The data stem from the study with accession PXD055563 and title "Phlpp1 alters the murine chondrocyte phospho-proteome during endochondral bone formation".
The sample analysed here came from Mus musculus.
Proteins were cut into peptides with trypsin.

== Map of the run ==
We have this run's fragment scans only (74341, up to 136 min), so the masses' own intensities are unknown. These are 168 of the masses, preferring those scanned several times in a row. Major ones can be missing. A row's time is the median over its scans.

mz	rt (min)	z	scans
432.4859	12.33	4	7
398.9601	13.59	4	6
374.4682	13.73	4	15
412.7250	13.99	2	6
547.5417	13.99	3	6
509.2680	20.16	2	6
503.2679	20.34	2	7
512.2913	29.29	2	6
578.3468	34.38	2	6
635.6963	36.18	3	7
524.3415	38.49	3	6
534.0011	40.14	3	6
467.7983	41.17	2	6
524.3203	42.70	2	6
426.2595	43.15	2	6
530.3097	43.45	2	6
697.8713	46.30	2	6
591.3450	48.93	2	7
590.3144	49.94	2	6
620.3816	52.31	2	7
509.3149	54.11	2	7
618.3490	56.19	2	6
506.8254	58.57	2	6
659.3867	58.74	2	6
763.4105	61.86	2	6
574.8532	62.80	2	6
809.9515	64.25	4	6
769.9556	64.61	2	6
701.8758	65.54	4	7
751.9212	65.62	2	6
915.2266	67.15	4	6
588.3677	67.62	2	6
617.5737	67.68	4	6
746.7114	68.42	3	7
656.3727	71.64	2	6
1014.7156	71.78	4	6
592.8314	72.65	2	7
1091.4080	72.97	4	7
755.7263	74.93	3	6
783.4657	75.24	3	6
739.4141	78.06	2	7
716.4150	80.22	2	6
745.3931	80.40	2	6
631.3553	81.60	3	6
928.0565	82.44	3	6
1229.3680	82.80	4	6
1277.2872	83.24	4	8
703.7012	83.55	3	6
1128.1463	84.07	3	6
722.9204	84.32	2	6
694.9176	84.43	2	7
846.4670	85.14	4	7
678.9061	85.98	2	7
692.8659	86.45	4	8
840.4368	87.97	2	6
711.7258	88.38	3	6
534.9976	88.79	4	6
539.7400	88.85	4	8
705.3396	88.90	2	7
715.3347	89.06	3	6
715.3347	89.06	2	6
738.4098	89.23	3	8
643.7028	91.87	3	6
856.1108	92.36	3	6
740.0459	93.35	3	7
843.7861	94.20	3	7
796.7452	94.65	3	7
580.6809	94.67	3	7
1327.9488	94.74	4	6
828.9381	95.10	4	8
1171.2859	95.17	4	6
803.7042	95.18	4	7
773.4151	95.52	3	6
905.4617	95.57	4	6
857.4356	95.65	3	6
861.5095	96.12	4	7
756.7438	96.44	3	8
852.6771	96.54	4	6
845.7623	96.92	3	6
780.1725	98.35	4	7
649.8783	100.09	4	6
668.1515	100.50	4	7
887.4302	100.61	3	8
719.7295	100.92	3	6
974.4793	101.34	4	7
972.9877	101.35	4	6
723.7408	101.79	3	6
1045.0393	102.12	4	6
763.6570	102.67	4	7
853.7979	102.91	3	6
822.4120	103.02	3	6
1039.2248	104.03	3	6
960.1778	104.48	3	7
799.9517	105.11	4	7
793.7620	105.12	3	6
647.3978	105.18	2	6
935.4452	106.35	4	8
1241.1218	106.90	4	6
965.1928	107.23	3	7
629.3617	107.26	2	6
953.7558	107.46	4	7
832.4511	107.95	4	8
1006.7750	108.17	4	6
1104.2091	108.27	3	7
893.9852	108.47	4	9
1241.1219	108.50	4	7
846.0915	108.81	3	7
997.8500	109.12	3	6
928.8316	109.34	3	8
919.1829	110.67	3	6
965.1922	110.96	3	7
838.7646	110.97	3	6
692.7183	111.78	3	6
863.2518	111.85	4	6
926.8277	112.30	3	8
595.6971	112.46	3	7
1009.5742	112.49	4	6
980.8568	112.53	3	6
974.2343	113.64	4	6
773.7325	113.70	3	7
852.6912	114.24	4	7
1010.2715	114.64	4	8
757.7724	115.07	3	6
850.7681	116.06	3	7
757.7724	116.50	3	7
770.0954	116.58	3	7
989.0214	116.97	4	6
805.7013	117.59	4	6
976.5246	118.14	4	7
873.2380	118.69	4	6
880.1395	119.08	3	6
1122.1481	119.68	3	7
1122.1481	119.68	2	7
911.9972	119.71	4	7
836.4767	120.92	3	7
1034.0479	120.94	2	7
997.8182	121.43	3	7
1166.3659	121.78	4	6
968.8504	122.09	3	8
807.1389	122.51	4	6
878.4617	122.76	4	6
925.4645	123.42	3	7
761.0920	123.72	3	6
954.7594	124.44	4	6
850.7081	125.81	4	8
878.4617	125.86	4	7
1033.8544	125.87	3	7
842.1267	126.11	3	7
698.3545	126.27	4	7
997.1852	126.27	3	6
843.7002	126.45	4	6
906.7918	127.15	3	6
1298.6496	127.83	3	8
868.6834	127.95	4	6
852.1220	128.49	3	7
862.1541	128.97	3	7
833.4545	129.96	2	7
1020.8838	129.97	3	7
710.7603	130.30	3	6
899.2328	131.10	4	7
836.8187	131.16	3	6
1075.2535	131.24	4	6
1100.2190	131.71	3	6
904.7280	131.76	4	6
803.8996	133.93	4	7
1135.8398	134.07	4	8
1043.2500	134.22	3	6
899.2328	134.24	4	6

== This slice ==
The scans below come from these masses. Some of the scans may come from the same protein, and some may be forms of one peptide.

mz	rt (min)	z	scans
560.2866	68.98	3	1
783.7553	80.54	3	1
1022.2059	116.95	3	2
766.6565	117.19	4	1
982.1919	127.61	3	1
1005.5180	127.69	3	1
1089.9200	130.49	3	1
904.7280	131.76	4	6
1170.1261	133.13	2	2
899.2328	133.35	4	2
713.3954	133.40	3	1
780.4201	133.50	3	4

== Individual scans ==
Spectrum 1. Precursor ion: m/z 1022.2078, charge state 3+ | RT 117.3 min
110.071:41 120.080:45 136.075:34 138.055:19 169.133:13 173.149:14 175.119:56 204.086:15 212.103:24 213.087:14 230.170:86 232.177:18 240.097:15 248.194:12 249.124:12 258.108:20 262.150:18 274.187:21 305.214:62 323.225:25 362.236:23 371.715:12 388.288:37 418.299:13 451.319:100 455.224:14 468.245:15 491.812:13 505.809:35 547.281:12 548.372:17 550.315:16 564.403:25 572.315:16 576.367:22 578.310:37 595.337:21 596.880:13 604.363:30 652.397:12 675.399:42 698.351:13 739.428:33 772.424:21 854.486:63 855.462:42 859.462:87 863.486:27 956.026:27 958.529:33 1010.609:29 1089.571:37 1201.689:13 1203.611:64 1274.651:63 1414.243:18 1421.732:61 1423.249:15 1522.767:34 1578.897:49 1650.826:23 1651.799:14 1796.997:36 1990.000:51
Ranked matches:
1. [+304.2071]-GSEK[+304.2071]PLEQTFANM[+15.9949]VSSLGSGMIR via the M+1 peak (75%)
2. [+304.2071]-GSEK[+304.2071]PLEQTFANMVSSLGSGM[+15.9949]IR via the M+1 peak (15%)
Fragment annotation (top candidate): imm. F at 120.08; y1 at 175.12; tag ion at 305.21; b1 at 362.24; PLEQ internal at 468.25; b4++ at 505.81; a3 at 550.32; b3 at 578.31; b7++ at 675.40; b8++ at 739.43; b10-H2O++ at 854.49; b10++ at 863.49; b12++ at 956.03; b4 at 1010.61; y11-CH4SO at 1089.57; y12-CH4SO at 1203.61; y13-CH4SO at 1274.65; y15-CH4SO at 1522.77; b9 at 1578.90; y16-CH4SO at 1650.83; b11 at 1797.00; y19-CH4SO at 1990.00

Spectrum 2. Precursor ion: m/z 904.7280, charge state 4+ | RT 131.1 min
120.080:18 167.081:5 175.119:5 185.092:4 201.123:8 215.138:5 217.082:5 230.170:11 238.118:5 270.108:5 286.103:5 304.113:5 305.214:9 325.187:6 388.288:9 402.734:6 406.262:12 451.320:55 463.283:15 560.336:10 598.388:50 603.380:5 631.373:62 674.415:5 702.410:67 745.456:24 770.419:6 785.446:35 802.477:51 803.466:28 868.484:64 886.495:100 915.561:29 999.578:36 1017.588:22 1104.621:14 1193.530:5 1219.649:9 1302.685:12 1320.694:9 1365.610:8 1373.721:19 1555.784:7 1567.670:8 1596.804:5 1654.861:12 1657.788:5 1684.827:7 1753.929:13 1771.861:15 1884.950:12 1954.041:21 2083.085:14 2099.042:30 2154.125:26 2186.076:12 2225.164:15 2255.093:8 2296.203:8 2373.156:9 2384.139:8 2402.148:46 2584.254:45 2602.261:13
Ranked matches:
1. [+304.2071]-TGPAATTLSDTAAAESLVDSSEVTVIGFFK[+304.2071] with a sodium ion in place of a proton (+21.982 Da) (unlocalised) (90%)
Fragment annotation: imm. F at 120.08; LS internal at 201.12; TL internal at 215.14; DT internal at 217.08; SDT-H2O internal at 286.10; SDT internal at 304.11; tag ion at 305.21; b1 at 406.26; y1 at 451.32; b2 at 463.28; b3 at 560.34; y2 at 598.39; a4 at 603.38; b4 at 631.37; a5 at 674.42; b5 at 702.41; y3 at 745.46; y11++ at 770.42; b6-H2O at 785.45; y4 at 802.48; b7-H2O at 886.50; y5 at 915.56; b8-H2O at 999.58; b8 at 1017.59; b9 at 1104.62; b10 at 1219.65; b11-H2O at 1302.69; b11 at 1320.69; b12-H2O at 1373.72; y29-H2O++ at 1596.80; y12 at 1654.86; y13 at 1753.93; y15 at 1954.04; y16 at 2083.09; y17 at 2154.13; y18 at 2225.16; y19 at 2296.20; b22-H2O at 2384.14; b22 at 2402.15; b24-H2O at 2584.25; b24 at 2602.26

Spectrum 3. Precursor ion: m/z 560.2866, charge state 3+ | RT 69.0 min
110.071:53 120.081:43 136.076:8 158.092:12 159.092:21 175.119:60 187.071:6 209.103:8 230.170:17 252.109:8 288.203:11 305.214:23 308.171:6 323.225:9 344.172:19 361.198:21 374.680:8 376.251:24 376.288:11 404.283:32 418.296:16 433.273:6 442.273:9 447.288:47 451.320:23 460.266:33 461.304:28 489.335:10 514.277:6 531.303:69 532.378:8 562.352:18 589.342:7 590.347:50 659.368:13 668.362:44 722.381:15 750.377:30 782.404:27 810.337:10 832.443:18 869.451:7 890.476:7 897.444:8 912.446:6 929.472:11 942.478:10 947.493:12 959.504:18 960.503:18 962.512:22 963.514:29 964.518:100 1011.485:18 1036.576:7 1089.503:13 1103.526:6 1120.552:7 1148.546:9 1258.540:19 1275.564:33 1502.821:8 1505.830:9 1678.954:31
Ranked matches:
1. [+304.2071]-VGEC[+57.0215]FNHAVWR (99%)
Fragment annotation: imm. H at 110.07; imm. F at 120.08; y1-NH3 at 158.09; imm. W at 159.09; y1 at 175.12; GE internal at 187.07; HA internal at 209.10; NH internal at 252.11; tag ion at 305.21; HAV internal at 308.17; y2-NH3 at 344.17; y2 at 361.20; a1 at 376.29; b1 at 404.28; y3 at 460.27; b2 at 461.30; y4-NH3 at 514.28; y4 at 531.30; a3 at 562.35; b3 at 590.35; y5 at 668.36; a4 at 722.38; b4 at 750.38; y6 at 782.40; a5 at 869.45; b5 at 897.44; y7-NH3 at 912.45; y7 at 929.47; b6 at 1011.49; y8 at 1089.50; a7 at 1120.55; b7 at 1148.55; y10-NH3 at 1258.54; y10 at 1275.56

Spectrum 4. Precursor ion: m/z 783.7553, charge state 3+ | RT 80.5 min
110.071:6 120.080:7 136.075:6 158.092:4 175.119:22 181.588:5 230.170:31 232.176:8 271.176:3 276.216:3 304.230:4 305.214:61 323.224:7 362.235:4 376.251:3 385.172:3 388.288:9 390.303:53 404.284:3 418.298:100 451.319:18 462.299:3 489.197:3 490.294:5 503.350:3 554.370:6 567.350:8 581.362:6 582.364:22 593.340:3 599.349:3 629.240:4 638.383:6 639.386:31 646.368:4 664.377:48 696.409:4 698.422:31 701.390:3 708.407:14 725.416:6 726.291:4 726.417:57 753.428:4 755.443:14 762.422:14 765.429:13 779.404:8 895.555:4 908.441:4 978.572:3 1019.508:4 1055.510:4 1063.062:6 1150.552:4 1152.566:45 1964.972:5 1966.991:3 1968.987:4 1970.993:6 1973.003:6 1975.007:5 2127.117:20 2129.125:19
Ranked matches:
1. [+304.2071]-GQM[+15.9949]QK[+304.2071]PFEDASFALR (99%)
Fragment annotation: imm. F at 120.08; y1-NH3 at 158.09; y1 at 175.12; y2-NH3 at 271.18; tag ion at 305.21; b1 at 362.24; a2 at 462.30; PFED internal at 489.20; b2 at 490.29; y5 at 593.34; b5++ at 599.35; y6-H2O at 646.37; y6 at 664.38; b4-CH4SO at 701.39; M[+15.9949]QK[+304.2071] internal at 708.41; parent-CH4SO+++ at 762.42; y7 at 779.40; y8 at 908.44; y9 at 1055.51; y10 at 1152.57; y14-NH3 at 1970.99; b12-H2O at 1973.00

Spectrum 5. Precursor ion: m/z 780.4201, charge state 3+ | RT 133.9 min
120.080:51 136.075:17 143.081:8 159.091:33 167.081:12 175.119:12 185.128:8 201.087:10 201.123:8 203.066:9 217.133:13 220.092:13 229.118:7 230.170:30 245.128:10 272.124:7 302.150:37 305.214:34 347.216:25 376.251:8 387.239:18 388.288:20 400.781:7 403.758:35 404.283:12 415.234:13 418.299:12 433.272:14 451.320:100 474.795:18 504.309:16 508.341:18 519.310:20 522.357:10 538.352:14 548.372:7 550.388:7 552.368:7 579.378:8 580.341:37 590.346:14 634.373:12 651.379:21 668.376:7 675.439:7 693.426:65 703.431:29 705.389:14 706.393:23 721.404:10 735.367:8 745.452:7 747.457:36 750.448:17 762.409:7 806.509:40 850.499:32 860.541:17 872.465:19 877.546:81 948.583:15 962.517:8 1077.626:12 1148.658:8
Ranked matches:
1. [+304.2071]-QFLLAAEAIDDIPFGITSN (99%)
Fragment annotation: imm. F at 120.08; y2-NH3 at 203.07; y2 at 220.09; AAE internal at 272.12; PFG internal at 302.15; tag ion at 305.21; IPFG internal at 415.23; b1 at 433.27; b2 at 580.34; b3 at 693.43; y7 at 735.37; b4 at 806.51; b5 at 877.55; b6 at 948.58; b7 at 1077.63; b8 at 1148.66

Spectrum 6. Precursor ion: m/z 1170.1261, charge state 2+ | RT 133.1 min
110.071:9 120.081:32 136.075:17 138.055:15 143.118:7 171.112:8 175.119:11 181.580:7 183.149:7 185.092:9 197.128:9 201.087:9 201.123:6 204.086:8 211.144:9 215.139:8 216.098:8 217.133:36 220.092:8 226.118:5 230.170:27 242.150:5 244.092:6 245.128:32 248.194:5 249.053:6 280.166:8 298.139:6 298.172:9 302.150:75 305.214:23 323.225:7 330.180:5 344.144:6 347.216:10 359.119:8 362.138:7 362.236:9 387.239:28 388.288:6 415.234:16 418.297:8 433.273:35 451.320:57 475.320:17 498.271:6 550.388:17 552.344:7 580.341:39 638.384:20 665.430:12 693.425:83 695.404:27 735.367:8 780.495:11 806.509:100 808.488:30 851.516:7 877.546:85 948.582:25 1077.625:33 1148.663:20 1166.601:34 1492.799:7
Same neutral mass as scan 5, in a different charge state. Shared peaks include scan 5's b3, b4, b5, b6, b7, b8, y2 and y7.
Ranked matches:
1. [+304.2071]-QFLLAAEAIDDIPFGITSN (99%)
Fragment annotation: imm. F at 120.08; y2 at 220.09; PFG internal at 302.15; tag ion at 305.21; IDD internal at 344.14; IPFG internal at 415.23; b1 at 433.27; a2 at 552.34; b2 at 580.34; a3 at 665.43; b3 at 693.43; y7 at 735.37; b4 at 806.51; b5 at 877.55; b6 at 948.58; b7 at 1077.63; b8 at 1148.66

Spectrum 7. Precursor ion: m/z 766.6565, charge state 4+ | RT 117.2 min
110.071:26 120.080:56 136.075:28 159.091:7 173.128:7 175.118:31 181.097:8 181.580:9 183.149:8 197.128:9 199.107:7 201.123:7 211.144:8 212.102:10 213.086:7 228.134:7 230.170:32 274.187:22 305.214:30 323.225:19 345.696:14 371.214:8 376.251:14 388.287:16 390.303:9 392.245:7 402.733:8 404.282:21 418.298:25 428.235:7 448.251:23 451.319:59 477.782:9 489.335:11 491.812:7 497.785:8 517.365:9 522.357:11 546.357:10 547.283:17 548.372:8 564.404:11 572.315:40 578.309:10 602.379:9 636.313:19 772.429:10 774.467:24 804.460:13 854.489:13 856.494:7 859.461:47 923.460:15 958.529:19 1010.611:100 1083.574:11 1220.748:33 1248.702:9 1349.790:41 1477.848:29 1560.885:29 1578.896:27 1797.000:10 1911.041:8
Ranked matches:
1. [+304.2071]-GSEK[+304.2071]PLEQTFANMVSSLGSGM[+15.9949]IR (98%)
Fragment annotation: imm. F at 120.08; y1 at 175.12; tag ion at 305.21; y6-CH4SO at 572.32; b3 at 578.31; y6 at 636.31; y8-CH4SO at 772.43; y9-CH4SO at 859.46; y9 at 923.46; y10-CH4SO at 958.53; b4 at 1010.61; b6 at 1220.75; b7 at 1349.79; b8 at 1477.85; b9-H2O at 1560.89; b9 at 1578.90; b11 at 1797.00; b12 at 1911.04

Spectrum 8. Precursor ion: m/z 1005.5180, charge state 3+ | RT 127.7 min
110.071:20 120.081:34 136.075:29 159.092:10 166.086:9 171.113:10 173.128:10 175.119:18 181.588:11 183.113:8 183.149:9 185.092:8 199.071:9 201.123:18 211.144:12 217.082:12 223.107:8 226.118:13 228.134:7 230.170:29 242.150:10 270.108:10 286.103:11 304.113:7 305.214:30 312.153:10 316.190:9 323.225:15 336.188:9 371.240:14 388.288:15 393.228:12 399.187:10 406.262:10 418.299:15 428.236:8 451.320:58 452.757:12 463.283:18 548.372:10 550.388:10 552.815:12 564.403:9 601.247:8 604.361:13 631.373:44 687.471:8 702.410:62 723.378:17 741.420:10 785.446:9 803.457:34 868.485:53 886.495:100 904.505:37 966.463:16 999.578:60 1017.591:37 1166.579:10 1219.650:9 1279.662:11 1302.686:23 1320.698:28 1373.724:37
Relative to scan 2, this peptide measures about 601.35 Da lighter. Shared peaks include scan 2's b1, b2, b4, b5, b8, b10 and b11.
Ranked matches:
1. [+304.2071]-TGPAATTLSDTAAAESLVDSSEVTVIGF (90%)
Fragment annotation: imm. F at 120.08; y1 at 166.09; IG internal at 171.11; LS-CO internal at 173.13; LS-H2O internal at 183.11; DT-H2O internal at 199.07; LS internal at 201.12; DT internal at 217.08; y2 at 223.11; GPA internal at 226.12; SDT-H2O internal at 286.10; SDT internal at 304.11; tag ion at 305.21; y3 at 336.19; b1 at 406.26; b2 at 463.28; b4 at 631.37; b5 at 702.41; b6-H2O at 785.45; b6 at 803.46; b7-H2O at 886.50; b7 at 904.51; b8-H2O at 999.58; b8 at 1017.59; b10 at 1219.65; b11-H2O at 1302.69; b11 at 1320.70; b12-H2O at 1373.72

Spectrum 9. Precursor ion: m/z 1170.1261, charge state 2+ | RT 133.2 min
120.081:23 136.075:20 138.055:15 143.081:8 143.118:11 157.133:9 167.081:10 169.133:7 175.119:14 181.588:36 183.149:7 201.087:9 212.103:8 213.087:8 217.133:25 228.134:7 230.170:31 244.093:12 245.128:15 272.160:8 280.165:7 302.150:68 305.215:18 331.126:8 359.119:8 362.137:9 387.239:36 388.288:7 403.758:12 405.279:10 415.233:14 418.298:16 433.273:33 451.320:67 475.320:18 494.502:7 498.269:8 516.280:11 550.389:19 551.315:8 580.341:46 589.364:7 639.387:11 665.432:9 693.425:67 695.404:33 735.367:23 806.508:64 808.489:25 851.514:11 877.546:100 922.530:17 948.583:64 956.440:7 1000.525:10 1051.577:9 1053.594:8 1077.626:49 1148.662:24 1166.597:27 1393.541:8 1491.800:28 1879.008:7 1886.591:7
The same precursor as scan 6 and at about the same time. Shared peaks include scan 6's b2, b3, b4, b5, b6, b7, b8 and y7.
Ranked matches:
1. [+304.2071]-QFLLAAEAIDDIPFGITSN (99%)
Fragment annotation: imm. F at 120.08; AA internal at 143.08; AE internal at 201.09; PF-CO internal at 217.13; PF internal at 245.13; GIT internal at 272.16; PFG internal at 302.15; tag ion at 305.22; a1 at 405.28; IPFG internal at 415.23; b1 at 433.27; PFGIT internal at 516.28; b2 at 580.34; a3 at 665.43; b3 at 693.43; y7 at 735.37; b4 at 806.51; b5 at 877.55; b6 at 948.58; b7 at 1077.63; b8 at 1148.66; b11 at 1491.80

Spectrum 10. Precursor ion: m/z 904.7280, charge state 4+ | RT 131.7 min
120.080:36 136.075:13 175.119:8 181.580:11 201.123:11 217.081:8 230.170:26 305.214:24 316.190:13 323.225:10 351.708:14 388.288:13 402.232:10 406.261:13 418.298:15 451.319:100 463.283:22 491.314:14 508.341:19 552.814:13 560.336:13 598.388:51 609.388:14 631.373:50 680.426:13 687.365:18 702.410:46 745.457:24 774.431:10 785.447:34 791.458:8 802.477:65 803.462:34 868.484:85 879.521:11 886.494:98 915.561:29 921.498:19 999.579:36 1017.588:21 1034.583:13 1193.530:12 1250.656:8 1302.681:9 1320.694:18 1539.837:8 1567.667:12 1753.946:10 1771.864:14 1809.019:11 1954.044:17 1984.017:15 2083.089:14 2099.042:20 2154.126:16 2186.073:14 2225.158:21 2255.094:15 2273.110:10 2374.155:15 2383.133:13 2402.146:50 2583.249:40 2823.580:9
Ranked matches: no confident match

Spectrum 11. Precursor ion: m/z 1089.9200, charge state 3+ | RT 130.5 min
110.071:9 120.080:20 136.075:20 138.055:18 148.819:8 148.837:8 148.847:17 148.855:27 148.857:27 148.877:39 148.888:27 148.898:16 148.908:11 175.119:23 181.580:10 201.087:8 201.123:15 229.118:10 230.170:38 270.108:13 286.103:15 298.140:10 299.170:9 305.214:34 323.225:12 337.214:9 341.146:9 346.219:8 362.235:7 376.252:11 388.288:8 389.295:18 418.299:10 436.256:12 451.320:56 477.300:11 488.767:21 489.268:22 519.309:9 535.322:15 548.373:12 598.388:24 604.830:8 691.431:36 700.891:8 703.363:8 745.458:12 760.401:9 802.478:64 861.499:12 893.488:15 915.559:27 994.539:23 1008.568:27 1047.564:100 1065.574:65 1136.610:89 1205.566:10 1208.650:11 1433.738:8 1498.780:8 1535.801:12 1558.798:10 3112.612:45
Against scan 2, this peptide measures about 348.14 Da lighter. The peaks in common include scan 2's y1, y2, y3, y4 and y5.
Ranked matches:
1. [+304.2071]-ATTLSDTAAAESLVDSSEVTVIGFFK[+304.2071] (90%)
Fragment annotation: imm. F at 120.08; AE internal at 201.09; LS internal at 201.12; EV internal at 229.12; tag ion at 305.21; b1 at 376.25; y1 at 451.32; b2 at 477.30; y2 at 598.39; b4 at 691.43; y3 at 745.46; y4 at 802.48; b6 at 893.49; y5 at 915.56; b7 at 994.54; b8-H2O at 1047.56; b8 at 1065.57; b9 at 1136.61

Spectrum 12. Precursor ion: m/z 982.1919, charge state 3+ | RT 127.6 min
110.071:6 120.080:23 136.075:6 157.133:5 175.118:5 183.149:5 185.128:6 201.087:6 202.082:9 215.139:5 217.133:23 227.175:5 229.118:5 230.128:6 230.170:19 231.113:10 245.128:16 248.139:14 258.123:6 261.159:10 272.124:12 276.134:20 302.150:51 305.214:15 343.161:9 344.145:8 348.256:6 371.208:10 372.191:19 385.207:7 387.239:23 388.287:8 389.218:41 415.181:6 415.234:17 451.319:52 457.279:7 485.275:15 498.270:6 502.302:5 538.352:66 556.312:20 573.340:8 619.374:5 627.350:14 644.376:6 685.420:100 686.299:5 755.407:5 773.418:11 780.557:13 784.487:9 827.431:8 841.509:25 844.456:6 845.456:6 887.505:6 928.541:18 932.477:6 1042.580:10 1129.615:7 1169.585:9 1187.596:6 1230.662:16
Ranked matches:
1. QFLLAAEAIDDIPFGITSNSGVFSK[+304.2071] (99%)
Fragment annotation: imm. F at 120.08; LA-CO internal at 157.13; LA internal at 185.13; AE internal at 201.09; SN internal at 202.08; IT internal at 215.14; PF-CO internal at 217.13; LL internal at 227.18; ID internal at 229.12; PF internal at 245.13; a2 at 248.14; b2-H2O at 258.12; FL internal at 261.16; AAE internal at 272.12; b2 at 276.13; PFG internal at 302.15; tag ion at 305.21; AAEA internal at 343.16; IDD internal at 344.15; b3-H2O at 371.21; b3-NH3 at 372.19; LAAE internal at 385.21; b3 at 389.22; AIDD internal at 415.18; IPFG internal at 415.23; y1 at 451.32; b4-NH3 at 485.28; b4 at 502.30; y2 at 538.35; b5-NH3 at 556.31; b5 at 573.34; b6-NH3 at 627.35; b6 at 644.38; y3 at 685.42; b7-H2O at 755.41; b7 at 773.42; y4 at 784.49; b8-NH3 at 827.43; y5 at 841.51; b8 at 844.46; b8 13C at 845.46; y6 at 928.54; y7 at 1042.58; y8 at 1129.62; b11-H2O at 1169.59; b11 at 1187.60; y9 at 1230.66

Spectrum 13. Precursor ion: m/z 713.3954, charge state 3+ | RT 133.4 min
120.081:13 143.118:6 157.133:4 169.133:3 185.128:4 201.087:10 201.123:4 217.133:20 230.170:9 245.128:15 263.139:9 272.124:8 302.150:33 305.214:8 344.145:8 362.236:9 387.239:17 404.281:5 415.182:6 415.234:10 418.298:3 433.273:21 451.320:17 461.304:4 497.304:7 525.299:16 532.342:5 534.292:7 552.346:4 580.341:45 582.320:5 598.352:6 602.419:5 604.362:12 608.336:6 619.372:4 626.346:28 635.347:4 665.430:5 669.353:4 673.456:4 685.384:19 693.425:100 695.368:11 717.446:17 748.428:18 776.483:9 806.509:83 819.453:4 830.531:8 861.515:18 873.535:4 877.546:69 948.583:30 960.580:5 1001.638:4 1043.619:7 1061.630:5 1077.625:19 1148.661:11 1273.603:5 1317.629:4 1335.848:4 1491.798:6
Relative to scan 6, the neutral mass is about 201.07 Da lighter. Shared peaks include that scan's b1, b2, b3, b4, b5, b6, b7 and b8. Moved by the same mass: that scan's y7 to 534.29 (y5 here).
Ranked matches:
1. [+304.2071]-QFLLAAEAIDDIPFGIT (99%)
Fragment annotation: imm. F at 120.08; LA-CO internal at 157.13; LA internal at 185.13; AE internal at 201.09; PF-CO internal at 217.13; PF internal at 245.13; AAE internal at 272.12; PFG internal at 302.15; tag ion at 305.21; IDD internal at 344.15; AIDD internal at 415.18; IPFG internal at 415.23; b1 at 433.27; y5 at 534.29; a2 at 552.35; b2 at 580.34; a3 at 665.43; b3 at 693.43; b4 at 806.51; b5 at 877.55; b6 at 948.58; b7 at 1077.63; b8 at 1148.66; b11 at 1491.80

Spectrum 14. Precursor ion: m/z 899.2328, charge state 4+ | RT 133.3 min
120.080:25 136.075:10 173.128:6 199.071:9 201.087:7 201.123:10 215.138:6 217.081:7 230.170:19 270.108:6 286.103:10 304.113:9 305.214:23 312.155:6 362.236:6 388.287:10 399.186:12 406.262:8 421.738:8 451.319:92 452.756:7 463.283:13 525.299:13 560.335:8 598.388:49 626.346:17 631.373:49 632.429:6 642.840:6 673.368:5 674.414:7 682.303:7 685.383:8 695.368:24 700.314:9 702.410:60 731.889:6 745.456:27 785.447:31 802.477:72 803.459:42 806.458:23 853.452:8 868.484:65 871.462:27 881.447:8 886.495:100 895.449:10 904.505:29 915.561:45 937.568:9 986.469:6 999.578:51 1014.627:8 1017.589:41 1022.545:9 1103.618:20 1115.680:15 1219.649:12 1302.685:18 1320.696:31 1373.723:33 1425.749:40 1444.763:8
Against scan 2, this peptide measures about 21.98 Da lighter. Shared peaks include that scan's b8, b10, b11, y1, y2, y3, y4 and y5.
Ranked matches:
1. [+304.2071]-TGPAATTLSDTAAAESLVDSSEVTVIGFFK[+304.2071] (99%)
Fragment annotation: imm. F at 120.08; LS-CO internal at 173.13; DT-H2O internal at 199.07; AE internal at 201.09; LS internal at 201.12; TL internal at 215.14; DT internal at 217.08; SDT-H2O internal at 286.10; SDT internal at 304.11; tag ion at 305.21; b1 at 406.26; y1 at 451.32; b2 at 463.28; b3 at 560.34; y2 at 598.39; b4 at 631.37; a5 at 674.41; b5 at 702.41; y3 at 745.46; b6-H2O at 785.45; y4 at 802.48; b6 at 803.46; b7-H2O at 886.50; b7 at 904.51; y5 at 915.56; b8-H2O at 999.58; y6 at 1014.63; b8 at 1017.59; y16-NH3++ at 1022.55; y7 at 1115.68; b10 at 1219.65; b11-H2O at 1302.69; b11 at 1320.70; b12-H2O at 1373.72; b13-H2O at 1444.76

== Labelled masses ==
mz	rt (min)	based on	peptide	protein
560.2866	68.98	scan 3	[+304.2071]-VGEC[+57.0215]FNHAVWR	Sacm1l
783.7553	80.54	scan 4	[+304.2071]-GQM[+15.9949]QK[+304.2071]PFEDASFALR	Pin1
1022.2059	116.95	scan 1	[+304.2071]-GSEK[+304.2071]PLEQTFANM[+15.9949]VSSLGSGMIR via the M+1 peak (site uncertain)	Sacm1l
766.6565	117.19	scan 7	[+304.2071]-GSEK[+304.2071]PLEQTFANMVSSLGSGM[+15.9949]IR	Sacm1l
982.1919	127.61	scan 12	QFLLAAEAIDDIPFGITSNSGVFSK[+304.2071]	P4hb
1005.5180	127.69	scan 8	[+304.2071]-TGPAATTLSDTAAAESLVDSSEVTVIGF	P4hb
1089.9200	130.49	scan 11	[+304.2071]-ATTLSDTAAAESLVDSSEVTVIGFFK[+304.2071]	P4hb
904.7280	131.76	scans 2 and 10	[+304.2071]-TGPAATTLSDTAAAESLVDSSEVTVIGFFK[+304.2071] with a sodium ion in place of a proton (+21.982 Da); the site is not settled	P4hb
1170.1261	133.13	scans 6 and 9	[+304.2071]-QFLLAAEAIDDIPFGITSN	P4hb
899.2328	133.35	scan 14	[+304.2071]-TGPAATTLSDTAAAESLVDSSEVTVIGFFK[+304.2071]	P4hb
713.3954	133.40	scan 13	[+304.2071]-QFLLAAEAIDDIPFGIT	P4hb
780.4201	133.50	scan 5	[+304.2071]-QFLLAAEAIDDIPFGITSN	P4hb

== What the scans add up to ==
- Scans 1, 3 and 7: 2 peptides of Phosphatidylinositol-3-phosphatase SAC1 (Sacm1l, Q9EP69). These scans cover residues 81-91 and 312-334 of its 587 residues.
- Scans 2, 5, 6, 8, 9, 11, 12, 13 and 14: 6 peptides of Protein disulfide-isomerase (P4hb, P09103). These scans cover residues 135-164 and 173-197 of its 509 residues.